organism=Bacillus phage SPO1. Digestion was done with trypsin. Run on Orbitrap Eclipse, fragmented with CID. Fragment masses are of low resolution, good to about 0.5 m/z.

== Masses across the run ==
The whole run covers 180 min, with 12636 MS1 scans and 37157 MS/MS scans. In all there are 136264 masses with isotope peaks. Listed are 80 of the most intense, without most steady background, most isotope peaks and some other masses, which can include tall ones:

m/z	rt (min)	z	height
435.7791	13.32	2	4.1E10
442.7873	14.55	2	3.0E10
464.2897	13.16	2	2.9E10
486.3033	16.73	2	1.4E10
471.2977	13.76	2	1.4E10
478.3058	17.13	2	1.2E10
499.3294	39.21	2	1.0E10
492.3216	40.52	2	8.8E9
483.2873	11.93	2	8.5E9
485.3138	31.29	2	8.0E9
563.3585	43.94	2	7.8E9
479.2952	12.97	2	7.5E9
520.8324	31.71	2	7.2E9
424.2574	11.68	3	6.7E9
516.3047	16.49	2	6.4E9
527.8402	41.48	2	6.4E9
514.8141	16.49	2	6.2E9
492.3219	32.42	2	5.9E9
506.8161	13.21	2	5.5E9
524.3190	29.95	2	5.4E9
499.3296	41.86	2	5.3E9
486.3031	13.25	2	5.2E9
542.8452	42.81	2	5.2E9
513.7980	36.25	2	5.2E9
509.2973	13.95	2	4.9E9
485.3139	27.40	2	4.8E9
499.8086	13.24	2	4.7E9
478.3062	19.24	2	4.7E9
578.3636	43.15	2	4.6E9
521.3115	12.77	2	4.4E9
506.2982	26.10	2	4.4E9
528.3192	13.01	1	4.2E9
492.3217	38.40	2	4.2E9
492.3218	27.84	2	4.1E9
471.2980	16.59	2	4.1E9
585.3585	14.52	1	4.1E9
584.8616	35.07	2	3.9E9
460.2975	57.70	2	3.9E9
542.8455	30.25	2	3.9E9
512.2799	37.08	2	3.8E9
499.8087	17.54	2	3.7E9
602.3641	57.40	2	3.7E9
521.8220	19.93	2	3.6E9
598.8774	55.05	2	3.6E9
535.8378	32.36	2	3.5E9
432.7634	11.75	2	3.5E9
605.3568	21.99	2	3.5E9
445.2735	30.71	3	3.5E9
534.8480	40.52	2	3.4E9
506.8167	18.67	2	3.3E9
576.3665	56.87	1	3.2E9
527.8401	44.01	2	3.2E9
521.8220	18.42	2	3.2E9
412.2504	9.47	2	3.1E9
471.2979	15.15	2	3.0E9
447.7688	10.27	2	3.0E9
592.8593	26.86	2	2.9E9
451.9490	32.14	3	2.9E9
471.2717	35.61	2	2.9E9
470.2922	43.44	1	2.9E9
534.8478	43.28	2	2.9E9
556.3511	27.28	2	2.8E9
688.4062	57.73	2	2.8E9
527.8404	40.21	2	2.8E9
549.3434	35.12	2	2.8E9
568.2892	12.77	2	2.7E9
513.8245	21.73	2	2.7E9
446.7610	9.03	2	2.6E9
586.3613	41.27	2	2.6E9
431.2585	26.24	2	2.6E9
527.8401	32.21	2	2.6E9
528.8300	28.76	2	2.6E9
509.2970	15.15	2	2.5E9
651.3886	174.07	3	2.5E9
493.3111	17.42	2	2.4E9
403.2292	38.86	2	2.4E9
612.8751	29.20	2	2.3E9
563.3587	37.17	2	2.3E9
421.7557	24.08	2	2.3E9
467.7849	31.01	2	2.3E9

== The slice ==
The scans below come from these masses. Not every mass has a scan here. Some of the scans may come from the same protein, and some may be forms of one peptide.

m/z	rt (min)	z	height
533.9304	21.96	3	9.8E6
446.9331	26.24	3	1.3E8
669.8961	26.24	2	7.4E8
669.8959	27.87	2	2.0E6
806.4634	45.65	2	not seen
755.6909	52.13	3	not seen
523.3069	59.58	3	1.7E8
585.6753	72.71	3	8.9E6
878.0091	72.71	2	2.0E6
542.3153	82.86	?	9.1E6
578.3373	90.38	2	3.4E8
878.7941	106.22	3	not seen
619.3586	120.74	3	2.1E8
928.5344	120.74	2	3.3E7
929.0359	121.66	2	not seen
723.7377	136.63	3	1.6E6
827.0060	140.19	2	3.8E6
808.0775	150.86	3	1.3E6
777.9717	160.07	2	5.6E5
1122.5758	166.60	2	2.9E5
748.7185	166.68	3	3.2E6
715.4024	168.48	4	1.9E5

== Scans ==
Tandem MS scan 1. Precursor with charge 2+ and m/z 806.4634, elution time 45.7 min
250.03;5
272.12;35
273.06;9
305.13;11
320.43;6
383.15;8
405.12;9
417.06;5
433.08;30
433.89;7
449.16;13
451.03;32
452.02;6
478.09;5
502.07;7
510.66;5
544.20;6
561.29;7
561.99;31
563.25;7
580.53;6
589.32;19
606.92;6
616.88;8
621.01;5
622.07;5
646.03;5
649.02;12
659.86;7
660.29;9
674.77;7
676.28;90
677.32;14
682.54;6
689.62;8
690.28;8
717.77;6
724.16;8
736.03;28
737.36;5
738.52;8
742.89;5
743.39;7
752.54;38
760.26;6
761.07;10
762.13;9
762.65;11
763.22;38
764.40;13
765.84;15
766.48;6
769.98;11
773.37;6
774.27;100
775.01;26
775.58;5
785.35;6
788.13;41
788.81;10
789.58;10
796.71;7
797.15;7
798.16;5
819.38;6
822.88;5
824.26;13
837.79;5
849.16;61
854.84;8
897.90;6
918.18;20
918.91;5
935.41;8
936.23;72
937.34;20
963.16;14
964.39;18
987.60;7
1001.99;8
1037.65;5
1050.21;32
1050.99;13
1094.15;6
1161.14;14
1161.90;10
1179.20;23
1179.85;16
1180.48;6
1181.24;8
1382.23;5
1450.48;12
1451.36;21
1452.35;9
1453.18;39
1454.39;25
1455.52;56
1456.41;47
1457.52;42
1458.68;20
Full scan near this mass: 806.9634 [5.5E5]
Ions assigned:
y(1) 451.03
y(3) 676.28
y(4) 763.22
y(6) 963.16
y(7) 1050.21
y(8) 1179.20
b(2) 561.99
b(3) 649.02
b(4) 736.03
b(5) 849.16
b(6) 936.23
b(2)-H2O 544.20
b(6)-H2O 918.18
a(1) 405.12
a(3) 621.01
b(1) or y(1)-H2O 433.08
precursor-H2O 2+ 797.15
y(1) isotope 452.02
y(3) isotope 677.32
y(4) isotope 764.40
b(6) isotope 937.34
Matches: {"[TMTpro]-QESSISPQK[TMTpro]": "99%"}

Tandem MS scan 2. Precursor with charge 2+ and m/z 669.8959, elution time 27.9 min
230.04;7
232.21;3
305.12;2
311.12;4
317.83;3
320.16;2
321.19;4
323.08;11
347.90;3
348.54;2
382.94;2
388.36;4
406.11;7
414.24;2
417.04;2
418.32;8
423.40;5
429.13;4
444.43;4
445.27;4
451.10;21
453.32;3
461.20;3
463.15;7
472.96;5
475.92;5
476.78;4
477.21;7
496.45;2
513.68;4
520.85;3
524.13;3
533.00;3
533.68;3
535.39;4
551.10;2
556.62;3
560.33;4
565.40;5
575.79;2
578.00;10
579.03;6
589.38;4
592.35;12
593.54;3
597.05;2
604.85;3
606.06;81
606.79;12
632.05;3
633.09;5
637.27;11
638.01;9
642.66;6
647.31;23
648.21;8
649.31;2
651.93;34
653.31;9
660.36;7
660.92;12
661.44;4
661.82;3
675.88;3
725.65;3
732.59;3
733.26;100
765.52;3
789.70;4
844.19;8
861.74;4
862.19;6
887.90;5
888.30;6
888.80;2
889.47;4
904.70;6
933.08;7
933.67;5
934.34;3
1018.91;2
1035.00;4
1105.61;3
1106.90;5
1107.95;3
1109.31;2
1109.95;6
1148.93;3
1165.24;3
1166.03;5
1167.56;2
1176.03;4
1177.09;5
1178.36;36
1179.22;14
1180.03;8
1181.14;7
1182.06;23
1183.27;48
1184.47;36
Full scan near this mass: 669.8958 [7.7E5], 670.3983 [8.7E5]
Ions assigned:
y(1) 451.10
y(4) 733.26
b(1) 406.11
b(2) 477.21
b(3) 606.06
b(6) 888.30
y(5)-H2O 844.19
a(3) 578.00
precursor-H2O 2+ 660.92
Matches: {"[TMTpro]-TAEPGQK[TMTpro]": "90%"}
Source protein: Gp29.2 (29.2, B6V2J1)

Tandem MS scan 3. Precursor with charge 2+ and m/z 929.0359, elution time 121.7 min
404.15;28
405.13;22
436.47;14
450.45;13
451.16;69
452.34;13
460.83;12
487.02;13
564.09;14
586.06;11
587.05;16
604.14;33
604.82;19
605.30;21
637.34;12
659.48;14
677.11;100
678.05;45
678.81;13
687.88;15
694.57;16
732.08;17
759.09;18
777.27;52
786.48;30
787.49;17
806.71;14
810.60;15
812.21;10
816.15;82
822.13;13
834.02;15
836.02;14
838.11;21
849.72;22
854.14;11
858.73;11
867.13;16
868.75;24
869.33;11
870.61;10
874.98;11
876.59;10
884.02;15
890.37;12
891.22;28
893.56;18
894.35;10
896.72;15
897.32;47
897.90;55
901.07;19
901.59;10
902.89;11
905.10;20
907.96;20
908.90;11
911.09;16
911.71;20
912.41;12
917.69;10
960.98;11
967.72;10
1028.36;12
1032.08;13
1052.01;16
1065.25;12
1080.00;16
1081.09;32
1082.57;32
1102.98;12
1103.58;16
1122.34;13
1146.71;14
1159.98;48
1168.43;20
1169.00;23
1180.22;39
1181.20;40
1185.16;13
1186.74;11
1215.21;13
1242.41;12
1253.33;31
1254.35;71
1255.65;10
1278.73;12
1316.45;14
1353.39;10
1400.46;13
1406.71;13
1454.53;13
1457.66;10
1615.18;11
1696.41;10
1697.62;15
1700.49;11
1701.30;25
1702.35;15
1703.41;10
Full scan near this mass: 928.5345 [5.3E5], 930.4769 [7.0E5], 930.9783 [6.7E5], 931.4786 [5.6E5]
Ions assigned: no assignments
Matches: no confident match

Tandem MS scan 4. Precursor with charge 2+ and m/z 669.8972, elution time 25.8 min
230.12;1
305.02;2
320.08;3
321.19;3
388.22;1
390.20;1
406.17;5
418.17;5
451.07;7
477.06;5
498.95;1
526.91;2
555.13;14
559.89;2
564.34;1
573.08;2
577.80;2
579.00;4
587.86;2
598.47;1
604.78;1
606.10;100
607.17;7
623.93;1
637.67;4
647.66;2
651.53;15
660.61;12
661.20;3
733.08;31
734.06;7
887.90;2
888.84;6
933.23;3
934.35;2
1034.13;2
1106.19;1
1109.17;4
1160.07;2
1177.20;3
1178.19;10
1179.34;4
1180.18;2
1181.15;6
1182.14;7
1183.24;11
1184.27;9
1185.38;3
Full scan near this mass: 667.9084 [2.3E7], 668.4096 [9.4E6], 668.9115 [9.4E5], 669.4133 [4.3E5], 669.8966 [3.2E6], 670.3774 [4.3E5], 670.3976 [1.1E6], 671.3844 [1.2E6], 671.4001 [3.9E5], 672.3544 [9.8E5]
Same precursor as scan 2, but 2 min earlier. Shared peaks include that scan's b(1), b(2), b(3), y(1) and y(4).
Ions assigned:
y(1) 451.07
y(2) 579.00
y(4) 733.08
y(6) 933.23
b(1) 406.17
b(2) 477.06
b(3) 606.10
precursor-H2O 2+ 660.61
b(3) isotope 607.17
y(4) isotope 734.06
y(6) isotope 934.35
Matches: {"[TMTpro]-TAEPGQK[TMTpro]": "95%"}
Source protein: Gp29.2 (29.2, B6V2J1)

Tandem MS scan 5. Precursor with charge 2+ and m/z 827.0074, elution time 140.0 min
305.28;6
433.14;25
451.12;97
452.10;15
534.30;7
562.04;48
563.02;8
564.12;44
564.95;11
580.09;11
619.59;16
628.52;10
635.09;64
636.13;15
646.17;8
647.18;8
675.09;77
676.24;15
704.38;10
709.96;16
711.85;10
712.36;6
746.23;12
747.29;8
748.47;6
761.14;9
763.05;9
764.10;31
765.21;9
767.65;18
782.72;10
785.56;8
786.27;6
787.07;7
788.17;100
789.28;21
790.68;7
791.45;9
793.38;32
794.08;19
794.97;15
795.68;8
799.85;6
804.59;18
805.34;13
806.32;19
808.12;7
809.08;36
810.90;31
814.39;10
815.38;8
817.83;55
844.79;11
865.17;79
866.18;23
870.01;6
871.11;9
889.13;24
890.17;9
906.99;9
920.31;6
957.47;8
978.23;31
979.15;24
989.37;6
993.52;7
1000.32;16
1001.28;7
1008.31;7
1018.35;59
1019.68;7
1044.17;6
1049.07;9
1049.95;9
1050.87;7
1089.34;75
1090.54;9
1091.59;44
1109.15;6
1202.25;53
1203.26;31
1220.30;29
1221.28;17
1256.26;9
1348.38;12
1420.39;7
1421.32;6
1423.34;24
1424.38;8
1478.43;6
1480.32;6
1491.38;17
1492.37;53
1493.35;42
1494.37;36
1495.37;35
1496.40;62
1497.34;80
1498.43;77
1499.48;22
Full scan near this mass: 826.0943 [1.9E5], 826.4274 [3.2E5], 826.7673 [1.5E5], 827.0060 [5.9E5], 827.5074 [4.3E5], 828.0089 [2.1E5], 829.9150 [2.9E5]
Ions assigned:
y(1) 451.12
y(2) 564.12
y(3) 635.09
y(4) 764.10
y(5) 865.17
y(6) 978.23
y(7) 1091.59
y(8) 1220.30
b(2) 562.04
b(3) 675.09
b(4) 788.17
b(5) 889.13
b(6) 1018.35
b(7) 1089.34
b(8) 1202.25
y(4)-H2O 746.23
b(5)-H2O 871.11
b(6)-H2O 1000.32
precursor-H2O 2+ 817.83
y(1) isotope 452.10
b(2) isotope 563.02
y(2) isotope 564.95
y(3) isotope 636.13
b(3) isotope 676.24
y(4) isotope 765.21
b(4) isotope 789.28
y(5) isotope 866.18
b(5) isotope 890.17
y(6) isotope 979.15
b(8) isotope 1203.26
y(8) isotope 1221.28
Matches: {"[TMTpro]-QELITEALK[TMTpro]": "99%"}

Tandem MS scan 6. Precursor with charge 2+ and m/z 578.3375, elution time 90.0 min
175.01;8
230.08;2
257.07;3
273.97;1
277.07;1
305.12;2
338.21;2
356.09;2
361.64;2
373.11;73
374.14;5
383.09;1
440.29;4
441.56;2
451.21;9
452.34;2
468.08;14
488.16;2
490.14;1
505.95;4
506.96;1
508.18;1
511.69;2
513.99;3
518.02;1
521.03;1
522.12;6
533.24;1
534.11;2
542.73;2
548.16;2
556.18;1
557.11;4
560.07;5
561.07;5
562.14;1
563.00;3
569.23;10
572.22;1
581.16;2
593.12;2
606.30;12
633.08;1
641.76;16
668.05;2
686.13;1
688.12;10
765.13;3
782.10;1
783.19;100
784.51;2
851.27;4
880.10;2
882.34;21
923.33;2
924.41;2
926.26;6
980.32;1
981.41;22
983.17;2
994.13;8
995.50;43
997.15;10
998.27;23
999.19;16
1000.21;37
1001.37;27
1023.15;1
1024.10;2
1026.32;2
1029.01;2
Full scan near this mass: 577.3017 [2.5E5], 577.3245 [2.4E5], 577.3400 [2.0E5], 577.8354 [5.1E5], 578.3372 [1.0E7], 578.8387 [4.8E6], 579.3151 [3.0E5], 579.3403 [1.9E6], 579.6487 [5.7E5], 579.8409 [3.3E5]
Ions assigned:
y(1) 175.01
y(3) 373.11
y(6) 688.12
b(1) 468.08
b(4) 783.19
b(5) 882.34
b(6) 981.41
y(2)-NH3 257.07
y(5)-H2O 557.11
b(4)-H2O 765.13
a(1) 440.29
precursor-H2O 2+ 569.23
y(3) isotope 374.14
Matches: {"[TMTpro]-YLSDVVR": "99%"}
Source protein: Gp29.2 (29.2, B6V2J1)

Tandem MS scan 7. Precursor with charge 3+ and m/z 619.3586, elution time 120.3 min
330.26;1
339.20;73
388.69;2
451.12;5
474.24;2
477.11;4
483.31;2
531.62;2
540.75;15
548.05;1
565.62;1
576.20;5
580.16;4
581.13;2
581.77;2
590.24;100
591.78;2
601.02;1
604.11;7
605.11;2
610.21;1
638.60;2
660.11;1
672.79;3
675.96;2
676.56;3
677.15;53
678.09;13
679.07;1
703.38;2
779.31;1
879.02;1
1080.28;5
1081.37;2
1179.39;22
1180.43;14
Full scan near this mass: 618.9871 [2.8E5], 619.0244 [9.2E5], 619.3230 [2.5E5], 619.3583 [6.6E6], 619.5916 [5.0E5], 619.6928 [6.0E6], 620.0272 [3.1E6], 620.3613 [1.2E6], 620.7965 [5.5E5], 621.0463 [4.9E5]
Ions assigned:
y(1) 451.12
y(2) 580.16
y(3) 677.15
y(3) 2+ 339.20
y(9) 2+ 676.56
b(3) 604.11
b(7) 1080.28
b(7) 2+ 540.75
b(8) 1179.39
b(8) 2+ 590.24
a(2) 477.11
a(3) 576.20
b(3) isotope 605.11
y(3) isotope 678.09
b(7) isotope 1081.37
b(8) isotope 1180.43
Matches: {"[TMTpro]-VTVPTYDVPEK[TMTpro]": "99%"}
Source protein: Gp29.2 (29.2, B6V2J1)

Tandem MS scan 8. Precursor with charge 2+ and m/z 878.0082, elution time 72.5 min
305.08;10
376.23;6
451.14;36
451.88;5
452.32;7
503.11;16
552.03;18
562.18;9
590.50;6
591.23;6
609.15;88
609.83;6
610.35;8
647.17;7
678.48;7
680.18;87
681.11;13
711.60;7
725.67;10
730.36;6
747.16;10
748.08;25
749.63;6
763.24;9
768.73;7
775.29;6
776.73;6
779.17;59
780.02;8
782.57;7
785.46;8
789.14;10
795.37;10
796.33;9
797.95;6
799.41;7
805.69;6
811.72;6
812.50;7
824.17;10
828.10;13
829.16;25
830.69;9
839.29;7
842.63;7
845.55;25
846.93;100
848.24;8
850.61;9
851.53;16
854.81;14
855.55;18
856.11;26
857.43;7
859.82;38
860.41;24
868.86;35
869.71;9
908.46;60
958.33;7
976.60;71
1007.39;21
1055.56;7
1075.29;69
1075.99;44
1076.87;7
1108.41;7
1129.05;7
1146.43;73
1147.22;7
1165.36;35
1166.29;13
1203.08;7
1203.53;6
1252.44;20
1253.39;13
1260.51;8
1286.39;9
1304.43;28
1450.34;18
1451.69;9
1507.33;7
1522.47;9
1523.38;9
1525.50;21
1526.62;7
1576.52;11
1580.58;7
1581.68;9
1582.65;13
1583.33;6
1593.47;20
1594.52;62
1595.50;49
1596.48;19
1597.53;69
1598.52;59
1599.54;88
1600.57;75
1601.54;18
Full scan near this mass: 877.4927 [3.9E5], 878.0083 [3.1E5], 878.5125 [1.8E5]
Ions assigned:
y(1) 451.14
y(2) 552.03
y(3) 609.15
y(4) 680.18
y(5) 779.17
y(6) 908.46
y(7) 1007.39
y(8) 1108.41
y(9) 1165.36
y(10) 1252.44
b(2) 503.11
b(4) 647.17
b(5) 748.08
b(8) 1075.29
b(9) 1146.43
b(10) 1203.53
b(11) 1304.43
y(3)-H2O 591.23
b(5)-H2O 730.36
b(6)-H2O 829.16
b(7)-H2O 958.33
b(11)-H2O 1286.39
a(3) 562.18
precursor-H2O 2+ 868.86
y(4) isotope 681.11
y(5) isotope 780.02
y(9) isotope 1166.29
y(10) isotope 1253.39
Matches: {"[TMTpro]-PTSGTVEVAGTK[TMTpro]": "99%"}

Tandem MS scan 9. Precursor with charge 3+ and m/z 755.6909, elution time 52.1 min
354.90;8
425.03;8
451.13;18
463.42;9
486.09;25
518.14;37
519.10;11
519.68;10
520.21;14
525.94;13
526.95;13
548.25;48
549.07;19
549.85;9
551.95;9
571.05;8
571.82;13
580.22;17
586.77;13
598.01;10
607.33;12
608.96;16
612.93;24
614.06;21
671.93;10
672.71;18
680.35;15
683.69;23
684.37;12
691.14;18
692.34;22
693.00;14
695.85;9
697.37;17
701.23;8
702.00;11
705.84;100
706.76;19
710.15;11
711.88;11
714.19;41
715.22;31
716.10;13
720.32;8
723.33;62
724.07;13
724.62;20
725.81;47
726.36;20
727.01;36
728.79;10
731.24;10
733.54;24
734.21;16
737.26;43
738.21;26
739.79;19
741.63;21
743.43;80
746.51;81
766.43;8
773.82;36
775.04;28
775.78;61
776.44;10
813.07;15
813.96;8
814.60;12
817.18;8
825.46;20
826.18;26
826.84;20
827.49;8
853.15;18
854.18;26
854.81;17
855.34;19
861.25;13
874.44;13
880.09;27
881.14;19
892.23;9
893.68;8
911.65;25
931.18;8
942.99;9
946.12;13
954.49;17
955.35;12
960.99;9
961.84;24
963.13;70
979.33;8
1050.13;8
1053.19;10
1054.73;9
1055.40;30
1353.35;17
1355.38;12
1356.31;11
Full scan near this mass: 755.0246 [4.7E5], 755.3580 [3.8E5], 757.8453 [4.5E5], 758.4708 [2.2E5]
Ions assigned:
y(3) 425.03
y(4) 525.94
y(5) 612.93
y(6) 714.19
y(7) 813.07
y(12) 2+ 692.34
b(5) 880.09
b(10) 2+ 725.81
b(11) 2+ 775.78
b(15) 2+ 963.13
y(7) isotope 813.96
b(5) isotope 881.14
Matches: {"[TMTpro]-EETTDPDTQEVTSTSYR isolated at M+2": "65%"}
Source protein: Gp29.2 (29.2, B6V2J1), if the peptide is right

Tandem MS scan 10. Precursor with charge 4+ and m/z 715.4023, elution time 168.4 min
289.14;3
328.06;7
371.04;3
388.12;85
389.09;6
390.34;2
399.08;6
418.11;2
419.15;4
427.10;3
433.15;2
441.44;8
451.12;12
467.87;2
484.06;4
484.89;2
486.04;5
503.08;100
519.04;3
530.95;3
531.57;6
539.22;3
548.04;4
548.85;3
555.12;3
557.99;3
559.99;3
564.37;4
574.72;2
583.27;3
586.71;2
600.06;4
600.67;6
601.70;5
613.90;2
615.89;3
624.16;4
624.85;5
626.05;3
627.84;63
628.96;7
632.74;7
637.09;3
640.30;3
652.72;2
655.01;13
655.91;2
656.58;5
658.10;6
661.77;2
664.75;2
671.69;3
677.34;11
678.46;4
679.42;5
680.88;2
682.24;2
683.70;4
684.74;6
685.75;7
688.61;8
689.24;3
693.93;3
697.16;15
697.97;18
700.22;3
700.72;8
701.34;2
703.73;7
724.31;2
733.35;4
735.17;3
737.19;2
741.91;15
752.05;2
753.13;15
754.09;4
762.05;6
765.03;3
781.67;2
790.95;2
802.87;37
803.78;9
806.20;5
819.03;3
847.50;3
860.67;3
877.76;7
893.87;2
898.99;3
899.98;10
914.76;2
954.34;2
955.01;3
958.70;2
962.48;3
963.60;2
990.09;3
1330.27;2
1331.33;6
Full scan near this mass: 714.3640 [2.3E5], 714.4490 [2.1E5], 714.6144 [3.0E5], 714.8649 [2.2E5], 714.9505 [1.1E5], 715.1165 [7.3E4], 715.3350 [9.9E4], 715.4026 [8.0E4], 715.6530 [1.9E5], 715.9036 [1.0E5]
Ions assigned:
y(1) 451.12
y(5) 2+ 441.44
y(8) 2+ 627.84
y(9) 2+ 677.34
y(13) 2+ 899.98
b(2) 539.22
b(6) 962.48
b(10) 2+ 688.61
b(11) 2+ 753.13
b(12) 2+ 802.87
y(10) 2+ or y(17) 3+ 741.91
b(6) isotope 963.60
Matches: {"[TMTpro]-AYPVVQVGEEEVPYIPVHPK[TMTpro]": "99%"}
Source protein: Gp29.2 (29.2, B6V2J1)

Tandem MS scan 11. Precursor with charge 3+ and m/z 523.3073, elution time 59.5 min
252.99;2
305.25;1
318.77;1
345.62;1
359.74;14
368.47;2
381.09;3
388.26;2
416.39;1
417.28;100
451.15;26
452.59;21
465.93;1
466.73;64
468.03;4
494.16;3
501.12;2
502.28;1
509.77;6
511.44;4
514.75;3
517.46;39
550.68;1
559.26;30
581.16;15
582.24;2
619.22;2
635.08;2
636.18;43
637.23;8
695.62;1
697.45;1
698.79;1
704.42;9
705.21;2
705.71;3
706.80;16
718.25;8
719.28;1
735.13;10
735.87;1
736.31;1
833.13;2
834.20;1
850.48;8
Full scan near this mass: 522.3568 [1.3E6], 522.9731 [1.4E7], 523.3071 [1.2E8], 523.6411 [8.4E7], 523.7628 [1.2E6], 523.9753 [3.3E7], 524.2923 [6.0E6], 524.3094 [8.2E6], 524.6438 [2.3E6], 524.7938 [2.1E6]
Ions assigned:
y(1) 451.15
y(3) 636.18
y(4) 735.13
y(5) 850.48
y(6) 2+ 494.16
b(1) 468.03
b(2) 581.16
b(3) 718.25
b(4) 833.13
b(4) 2+ 417.28
b(5) 2+ 466.73
b(7) 2+ 559.26
y(3)-NH3 619.22
b(6)-H2O 2+ 514.75
b(3) 2+ or y(4)-NH3 2+ 359.74
precursor-H2O 3+ 517.46
b(2) isotope 582.24
y(3) isotope 637.23
b(3) isotope 719.28
b(4) isotope 834.20
Matches: {"[TMTpro]-YIHDVNAK[TMTpro]": "99%"}
Source protein: Gp29.2 (29.2, B6V2J1)

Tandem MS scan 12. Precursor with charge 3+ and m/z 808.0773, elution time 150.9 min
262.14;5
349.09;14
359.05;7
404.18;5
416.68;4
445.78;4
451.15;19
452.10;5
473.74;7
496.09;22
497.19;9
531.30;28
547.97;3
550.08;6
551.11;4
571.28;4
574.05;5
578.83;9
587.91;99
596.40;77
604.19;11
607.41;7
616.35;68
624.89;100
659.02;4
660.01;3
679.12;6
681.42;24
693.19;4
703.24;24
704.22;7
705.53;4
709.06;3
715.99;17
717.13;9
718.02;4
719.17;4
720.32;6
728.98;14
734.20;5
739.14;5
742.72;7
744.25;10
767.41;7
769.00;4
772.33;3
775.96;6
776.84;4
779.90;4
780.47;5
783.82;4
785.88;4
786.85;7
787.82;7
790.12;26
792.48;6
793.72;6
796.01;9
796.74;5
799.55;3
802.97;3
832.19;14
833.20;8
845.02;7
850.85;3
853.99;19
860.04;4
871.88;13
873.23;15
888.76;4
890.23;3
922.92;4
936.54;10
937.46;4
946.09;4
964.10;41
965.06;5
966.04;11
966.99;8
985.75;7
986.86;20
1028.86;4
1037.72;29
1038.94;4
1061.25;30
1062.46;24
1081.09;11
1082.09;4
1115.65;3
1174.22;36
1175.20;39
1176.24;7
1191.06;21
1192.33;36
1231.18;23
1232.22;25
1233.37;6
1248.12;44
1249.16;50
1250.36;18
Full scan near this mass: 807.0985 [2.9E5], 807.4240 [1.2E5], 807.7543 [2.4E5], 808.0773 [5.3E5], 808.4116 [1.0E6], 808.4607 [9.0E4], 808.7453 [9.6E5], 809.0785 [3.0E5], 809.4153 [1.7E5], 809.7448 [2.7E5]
Ions assigned:
y(3) 349.09
y(4) 496.09
y(5) 659.02
y(6) 715.99
y(7) 802.97
y(8) 966.04
y(10) 1191.06
y(10) 2+ 596.40
y(11) 1248.12
y(11) 2+ 624.89
y(12) 2+ 681.42
y(15) 2+ 796.01
y(16) 2+ 860.04
b(3) 604.19
b(4) 703.24
b(5) 832.19
b(7) 946.09
b(8) 1061.25
b(9) 1174.22
b(10) 2+ 616.35
b(12) 2+ 728.98
b(14) 2+ 853.99
b(16) 2+ 964.10
b(17) 2+ 1037.72
b(18) 2+ 1081.09
b(15)-H2O 2+ 873.23
y(4) isotope 497.19
b(4) isotope 704.22
y(6) isotope 717.13
b(5) isotope 833.20
y(8) isotope 966.99
Matches: {"[TMTpro]-VSIVEGGDIGPQYSGYFSSR": "99%"}

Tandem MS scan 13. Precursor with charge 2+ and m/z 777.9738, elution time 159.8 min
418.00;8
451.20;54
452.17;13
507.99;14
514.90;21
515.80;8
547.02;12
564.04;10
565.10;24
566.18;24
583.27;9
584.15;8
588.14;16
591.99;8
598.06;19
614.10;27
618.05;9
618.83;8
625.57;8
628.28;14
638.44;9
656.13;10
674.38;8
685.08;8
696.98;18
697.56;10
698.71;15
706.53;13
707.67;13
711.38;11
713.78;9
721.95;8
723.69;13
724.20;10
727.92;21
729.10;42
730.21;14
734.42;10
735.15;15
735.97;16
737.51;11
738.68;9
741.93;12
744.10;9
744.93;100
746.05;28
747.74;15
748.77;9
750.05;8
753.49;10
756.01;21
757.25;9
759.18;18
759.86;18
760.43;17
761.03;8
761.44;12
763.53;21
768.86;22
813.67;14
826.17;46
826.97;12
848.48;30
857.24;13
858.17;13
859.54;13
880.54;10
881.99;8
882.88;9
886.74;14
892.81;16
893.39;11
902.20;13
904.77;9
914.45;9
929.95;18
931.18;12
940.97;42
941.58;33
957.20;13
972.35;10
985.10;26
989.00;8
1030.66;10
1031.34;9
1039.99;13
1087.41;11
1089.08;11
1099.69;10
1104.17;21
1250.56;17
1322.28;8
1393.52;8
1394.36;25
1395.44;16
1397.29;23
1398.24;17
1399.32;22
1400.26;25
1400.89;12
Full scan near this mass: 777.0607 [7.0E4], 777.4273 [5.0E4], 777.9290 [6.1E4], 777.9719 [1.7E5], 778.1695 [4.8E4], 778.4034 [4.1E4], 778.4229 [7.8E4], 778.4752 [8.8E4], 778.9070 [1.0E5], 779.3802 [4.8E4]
Ions assigned:
y(1) 451.20
y(2) 598.06
y(3) 696.98
y(4) 826.17
y(5) 941.58
b(2) 514.90
b(3) 614.10
b(4) 729.10
b(5) 858.17
b(6) 957.20
precursor-H2O 2+ 768.86
y(1) isotope 452.17
b(2) isotope 515.80
b(4) isotope 730.21
Matches: {"[TMTpro]-PLVDEVFK[TMTpro]": "65%"}
Source protein: Gp29.2 (29.2, B6V2J1), if the peptide is right

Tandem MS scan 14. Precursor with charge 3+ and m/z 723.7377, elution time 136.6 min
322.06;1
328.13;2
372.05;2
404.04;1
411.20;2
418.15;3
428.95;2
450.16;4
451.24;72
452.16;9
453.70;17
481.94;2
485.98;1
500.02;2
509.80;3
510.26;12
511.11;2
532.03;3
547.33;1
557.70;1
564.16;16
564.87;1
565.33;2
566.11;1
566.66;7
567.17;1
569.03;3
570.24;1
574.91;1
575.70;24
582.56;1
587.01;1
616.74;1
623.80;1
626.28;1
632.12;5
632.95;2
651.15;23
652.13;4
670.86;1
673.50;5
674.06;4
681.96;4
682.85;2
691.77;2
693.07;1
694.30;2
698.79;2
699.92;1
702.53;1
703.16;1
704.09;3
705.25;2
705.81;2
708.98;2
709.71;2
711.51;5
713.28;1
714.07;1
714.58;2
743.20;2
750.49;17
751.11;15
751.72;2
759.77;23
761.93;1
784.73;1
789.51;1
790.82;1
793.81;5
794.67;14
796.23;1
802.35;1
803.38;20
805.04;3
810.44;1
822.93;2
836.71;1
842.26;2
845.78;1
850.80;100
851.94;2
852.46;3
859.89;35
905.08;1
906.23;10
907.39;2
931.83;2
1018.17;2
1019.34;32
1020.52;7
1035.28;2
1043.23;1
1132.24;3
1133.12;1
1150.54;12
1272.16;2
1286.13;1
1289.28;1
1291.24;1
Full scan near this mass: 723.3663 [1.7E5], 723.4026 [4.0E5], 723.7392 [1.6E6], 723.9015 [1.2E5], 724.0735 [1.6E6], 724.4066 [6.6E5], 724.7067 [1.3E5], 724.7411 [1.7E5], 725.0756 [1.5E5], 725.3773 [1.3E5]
Ions assigned:
y(1) 451.24
y(2) 564.16
y(3) 651.15
y(8) 1150.54
y(8) 2+ 575.70
y(9) 2+ 632.12
b(1) 418.15
b(2) 532.03
b(4) 743.20
b(5) 906.23
b(5) 2+ 453.70
b(6) 1019.34
b(6) 2+ 510.26
b(11) 2+ 759.77
b(12) 2+ 803.38
b(13) 2+ 859.89
y(8)-H2O 2+ 566.66
b(13)-H2O 2+ 850.80
b(11)-H2O 2+ or b(11)-NH3 2+ 751.11
b(12)-H2O 2+ or b(12)-NH3 2+ 794.67
y(1) isotope 452.16
y(3) isotope 652.13
b(5) isotope 907.39
b(6) isotope 1020.52
Matches: {"[TMTpro]-INPNYLPDDTASIK[TMTpro]": "99%"}

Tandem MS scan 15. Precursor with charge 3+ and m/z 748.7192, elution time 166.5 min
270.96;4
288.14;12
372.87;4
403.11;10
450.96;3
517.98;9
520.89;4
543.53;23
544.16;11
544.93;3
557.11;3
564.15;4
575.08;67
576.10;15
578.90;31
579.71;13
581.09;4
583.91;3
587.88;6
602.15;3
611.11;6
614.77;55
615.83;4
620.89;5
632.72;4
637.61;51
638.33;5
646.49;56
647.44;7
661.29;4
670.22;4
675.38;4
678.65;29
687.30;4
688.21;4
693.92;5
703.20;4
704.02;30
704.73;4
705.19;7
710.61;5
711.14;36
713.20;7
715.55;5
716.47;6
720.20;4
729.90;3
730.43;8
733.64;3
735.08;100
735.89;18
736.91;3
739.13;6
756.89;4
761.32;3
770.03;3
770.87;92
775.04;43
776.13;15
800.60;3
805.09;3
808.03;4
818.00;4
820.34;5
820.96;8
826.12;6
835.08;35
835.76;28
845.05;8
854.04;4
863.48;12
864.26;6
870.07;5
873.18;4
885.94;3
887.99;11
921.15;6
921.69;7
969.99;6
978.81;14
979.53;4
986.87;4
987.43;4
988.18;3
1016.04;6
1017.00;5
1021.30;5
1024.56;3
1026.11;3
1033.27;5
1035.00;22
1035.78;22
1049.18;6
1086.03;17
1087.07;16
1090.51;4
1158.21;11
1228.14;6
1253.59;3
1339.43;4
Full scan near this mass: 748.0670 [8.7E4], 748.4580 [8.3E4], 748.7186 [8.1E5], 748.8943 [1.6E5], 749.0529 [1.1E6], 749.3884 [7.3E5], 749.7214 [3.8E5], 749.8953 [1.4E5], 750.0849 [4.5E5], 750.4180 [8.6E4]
Ions assigned:
y(3) 403.11
y(4) 517.98
y(5) 575.08
y(6) 704.02
y(7) 775.04
y(8) 887.99
y(10) 2+ 544.16
y(11) 1158.21
b(2) 581.09
b(4) 873.18
b(5) 987.43
b(8) 2+ 614.77
b(9) 2+ 678.65
b(10) 2+ 735.08
b(11) 2+ 770.87
b(12) 2+ 835.08
b(15) 2+ 978.81
y(2) or y(5) 2+ 288.14
y(5) isotope 576.10
y(7) isotope 776.13
Matches: {"[TMTpro]-LYYENVAAQLAEGDDIR": "99%"}
Source protein: Gp29.2 (29.2, B6V2J1)

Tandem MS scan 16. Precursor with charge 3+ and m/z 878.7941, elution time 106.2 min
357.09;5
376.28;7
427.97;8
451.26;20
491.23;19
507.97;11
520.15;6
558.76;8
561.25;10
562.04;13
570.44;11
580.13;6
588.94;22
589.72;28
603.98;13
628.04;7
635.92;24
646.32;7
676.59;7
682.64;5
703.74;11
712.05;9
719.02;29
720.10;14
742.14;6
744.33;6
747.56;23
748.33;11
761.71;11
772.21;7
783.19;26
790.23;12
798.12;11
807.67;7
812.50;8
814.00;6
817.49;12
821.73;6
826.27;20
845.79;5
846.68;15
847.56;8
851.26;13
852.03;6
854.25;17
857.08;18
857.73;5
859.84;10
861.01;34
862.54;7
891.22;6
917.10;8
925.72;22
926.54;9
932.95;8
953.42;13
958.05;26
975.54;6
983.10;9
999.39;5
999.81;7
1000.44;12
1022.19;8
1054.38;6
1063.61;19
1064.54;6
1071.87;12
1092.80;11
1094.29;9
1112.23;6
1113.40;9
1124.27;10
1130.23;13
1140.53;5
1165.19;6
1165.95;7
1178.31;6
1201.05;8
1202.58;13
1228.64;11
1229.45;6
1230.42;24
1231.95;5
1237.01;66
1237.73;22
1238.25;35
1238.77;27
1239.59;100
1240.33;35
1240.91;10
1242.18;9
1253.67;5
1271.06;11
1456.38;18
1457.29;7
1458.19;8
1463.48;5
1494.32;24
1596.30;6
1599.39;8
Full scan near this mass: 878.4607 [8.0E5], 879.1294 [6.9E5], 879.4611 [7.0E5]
Ions assigned:
y(1) 451.26
y(4) 783.19
y(6) 983.10
y(7) 1112.23
y(12) 2+ 798.12
y(18) 2+ 1130.23
b(2) 491.23
b(3) 628.04
b(7) 2+ 520.15
b(8) 1140.53
b(11) 2+ 712.05
b(12) 2+ 761.71
b(16) 2+ 999.81
b(18) 2+ 1092.80
y(2)-H2O 561.25
y(7)-H2O 1094.29
y(11) 2+ or y(18)-H2O 3+ 747.56
b(13) 2+ or a(5) 826.27
y(5) or b(5) 854.25
Matches: {"[TMTpro]-ADHLLANTPADVEEAM[Oxidation]GQK[TMTpro]": "99%"}

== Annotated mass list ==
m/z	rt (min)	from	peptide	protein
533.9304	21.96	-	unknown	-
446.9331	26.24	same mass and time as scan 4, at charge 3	[TMTpro]-TAEPGQK[TMTpro]	Gp29.2 (B6V2J1)
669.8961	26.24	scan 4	[TMTpro]-TAEPGQK[TMTpro]	Gp29.2 (B6V2J1)
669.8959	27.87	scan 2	[TMTpro]-TAEPGQK[TMTpro]	Gp29.2 (B6V2J1)
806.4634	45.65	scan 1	[TMTpro]-QESSISPQK[TMTpro]	-
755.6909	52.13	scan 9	[TMTpro]-EETTDPDTQEVTSTSYR isolated at M+2 (uncertain)	Gp29.2 (B6V2J1), if the peptide is right
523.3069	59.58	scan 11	[TMTpro]-YIHDVNAK[TMTpro]	Gp29.2 (B6V2J1)
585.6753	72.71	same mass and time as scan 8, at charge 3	[TMTpro]-PTSGTVEVAGTK[TMTpro]	-
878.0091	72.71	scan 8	[TMTpro]-PTSGTVEVAGTK[TMTpro]	-
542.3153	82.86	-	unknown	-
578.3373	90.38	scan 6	[TMTpro]-YLSDVVR	Gp29.2 (B6V2J1)
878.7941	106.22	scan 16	[TMTpro]-ADHLLANTPADVEEAM[Oxidation]GQK[TMTpro]	-
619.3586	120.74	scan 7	[TMTpro]-VTVPTYDVPEK[TMTpro]	Gp29.2 (B6V2J1)
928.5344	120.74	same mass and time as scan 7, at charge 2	[TMTpro]-VTVPTYDVPEK[TMTpro]	Gp29.2 (B6V2J1)
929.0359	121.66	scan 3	unknown	-
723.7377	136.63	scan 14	[TMTpro]-INPNYLPDDTASIK[TMTpro]	-
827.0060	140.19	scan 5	[TMTpro]-QELITEALK[TMTpro]	-
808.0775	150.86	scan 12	[TMTpro]-VSIVEGGDIGPQYSGYFSSR	-
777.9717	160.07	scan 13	[TMTpro]-PLVDEVFK[TMTpro] (uncertain)	Gp29.2 (B6V2J1), if the peptide is right
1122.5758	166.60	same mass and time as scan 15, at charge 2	[TMTpro]-LYYENVAAQLAEGDDIR	Gp29.2 (B6V2J1)
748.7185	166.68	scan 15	[TMTpro]-LYYENVAAQLAEGDDIR	Gp29.2 (B6V2J1)
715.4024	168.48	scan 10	[TMTpro]-AYPVVQVGEEEVPYIPVHPK[TMTpro]	Gp29.2 (B6V2J1)

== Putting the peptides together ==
- Scans 2, 4, 6, 7, 10, 11 and 15: 6 peptides of Gp29.2 (29.2, B6V2J1). These scans cover residues 5-12, 19-25, 50-87 and 133-149 of its 171 residues. Scans 9 and 13 may belong here too.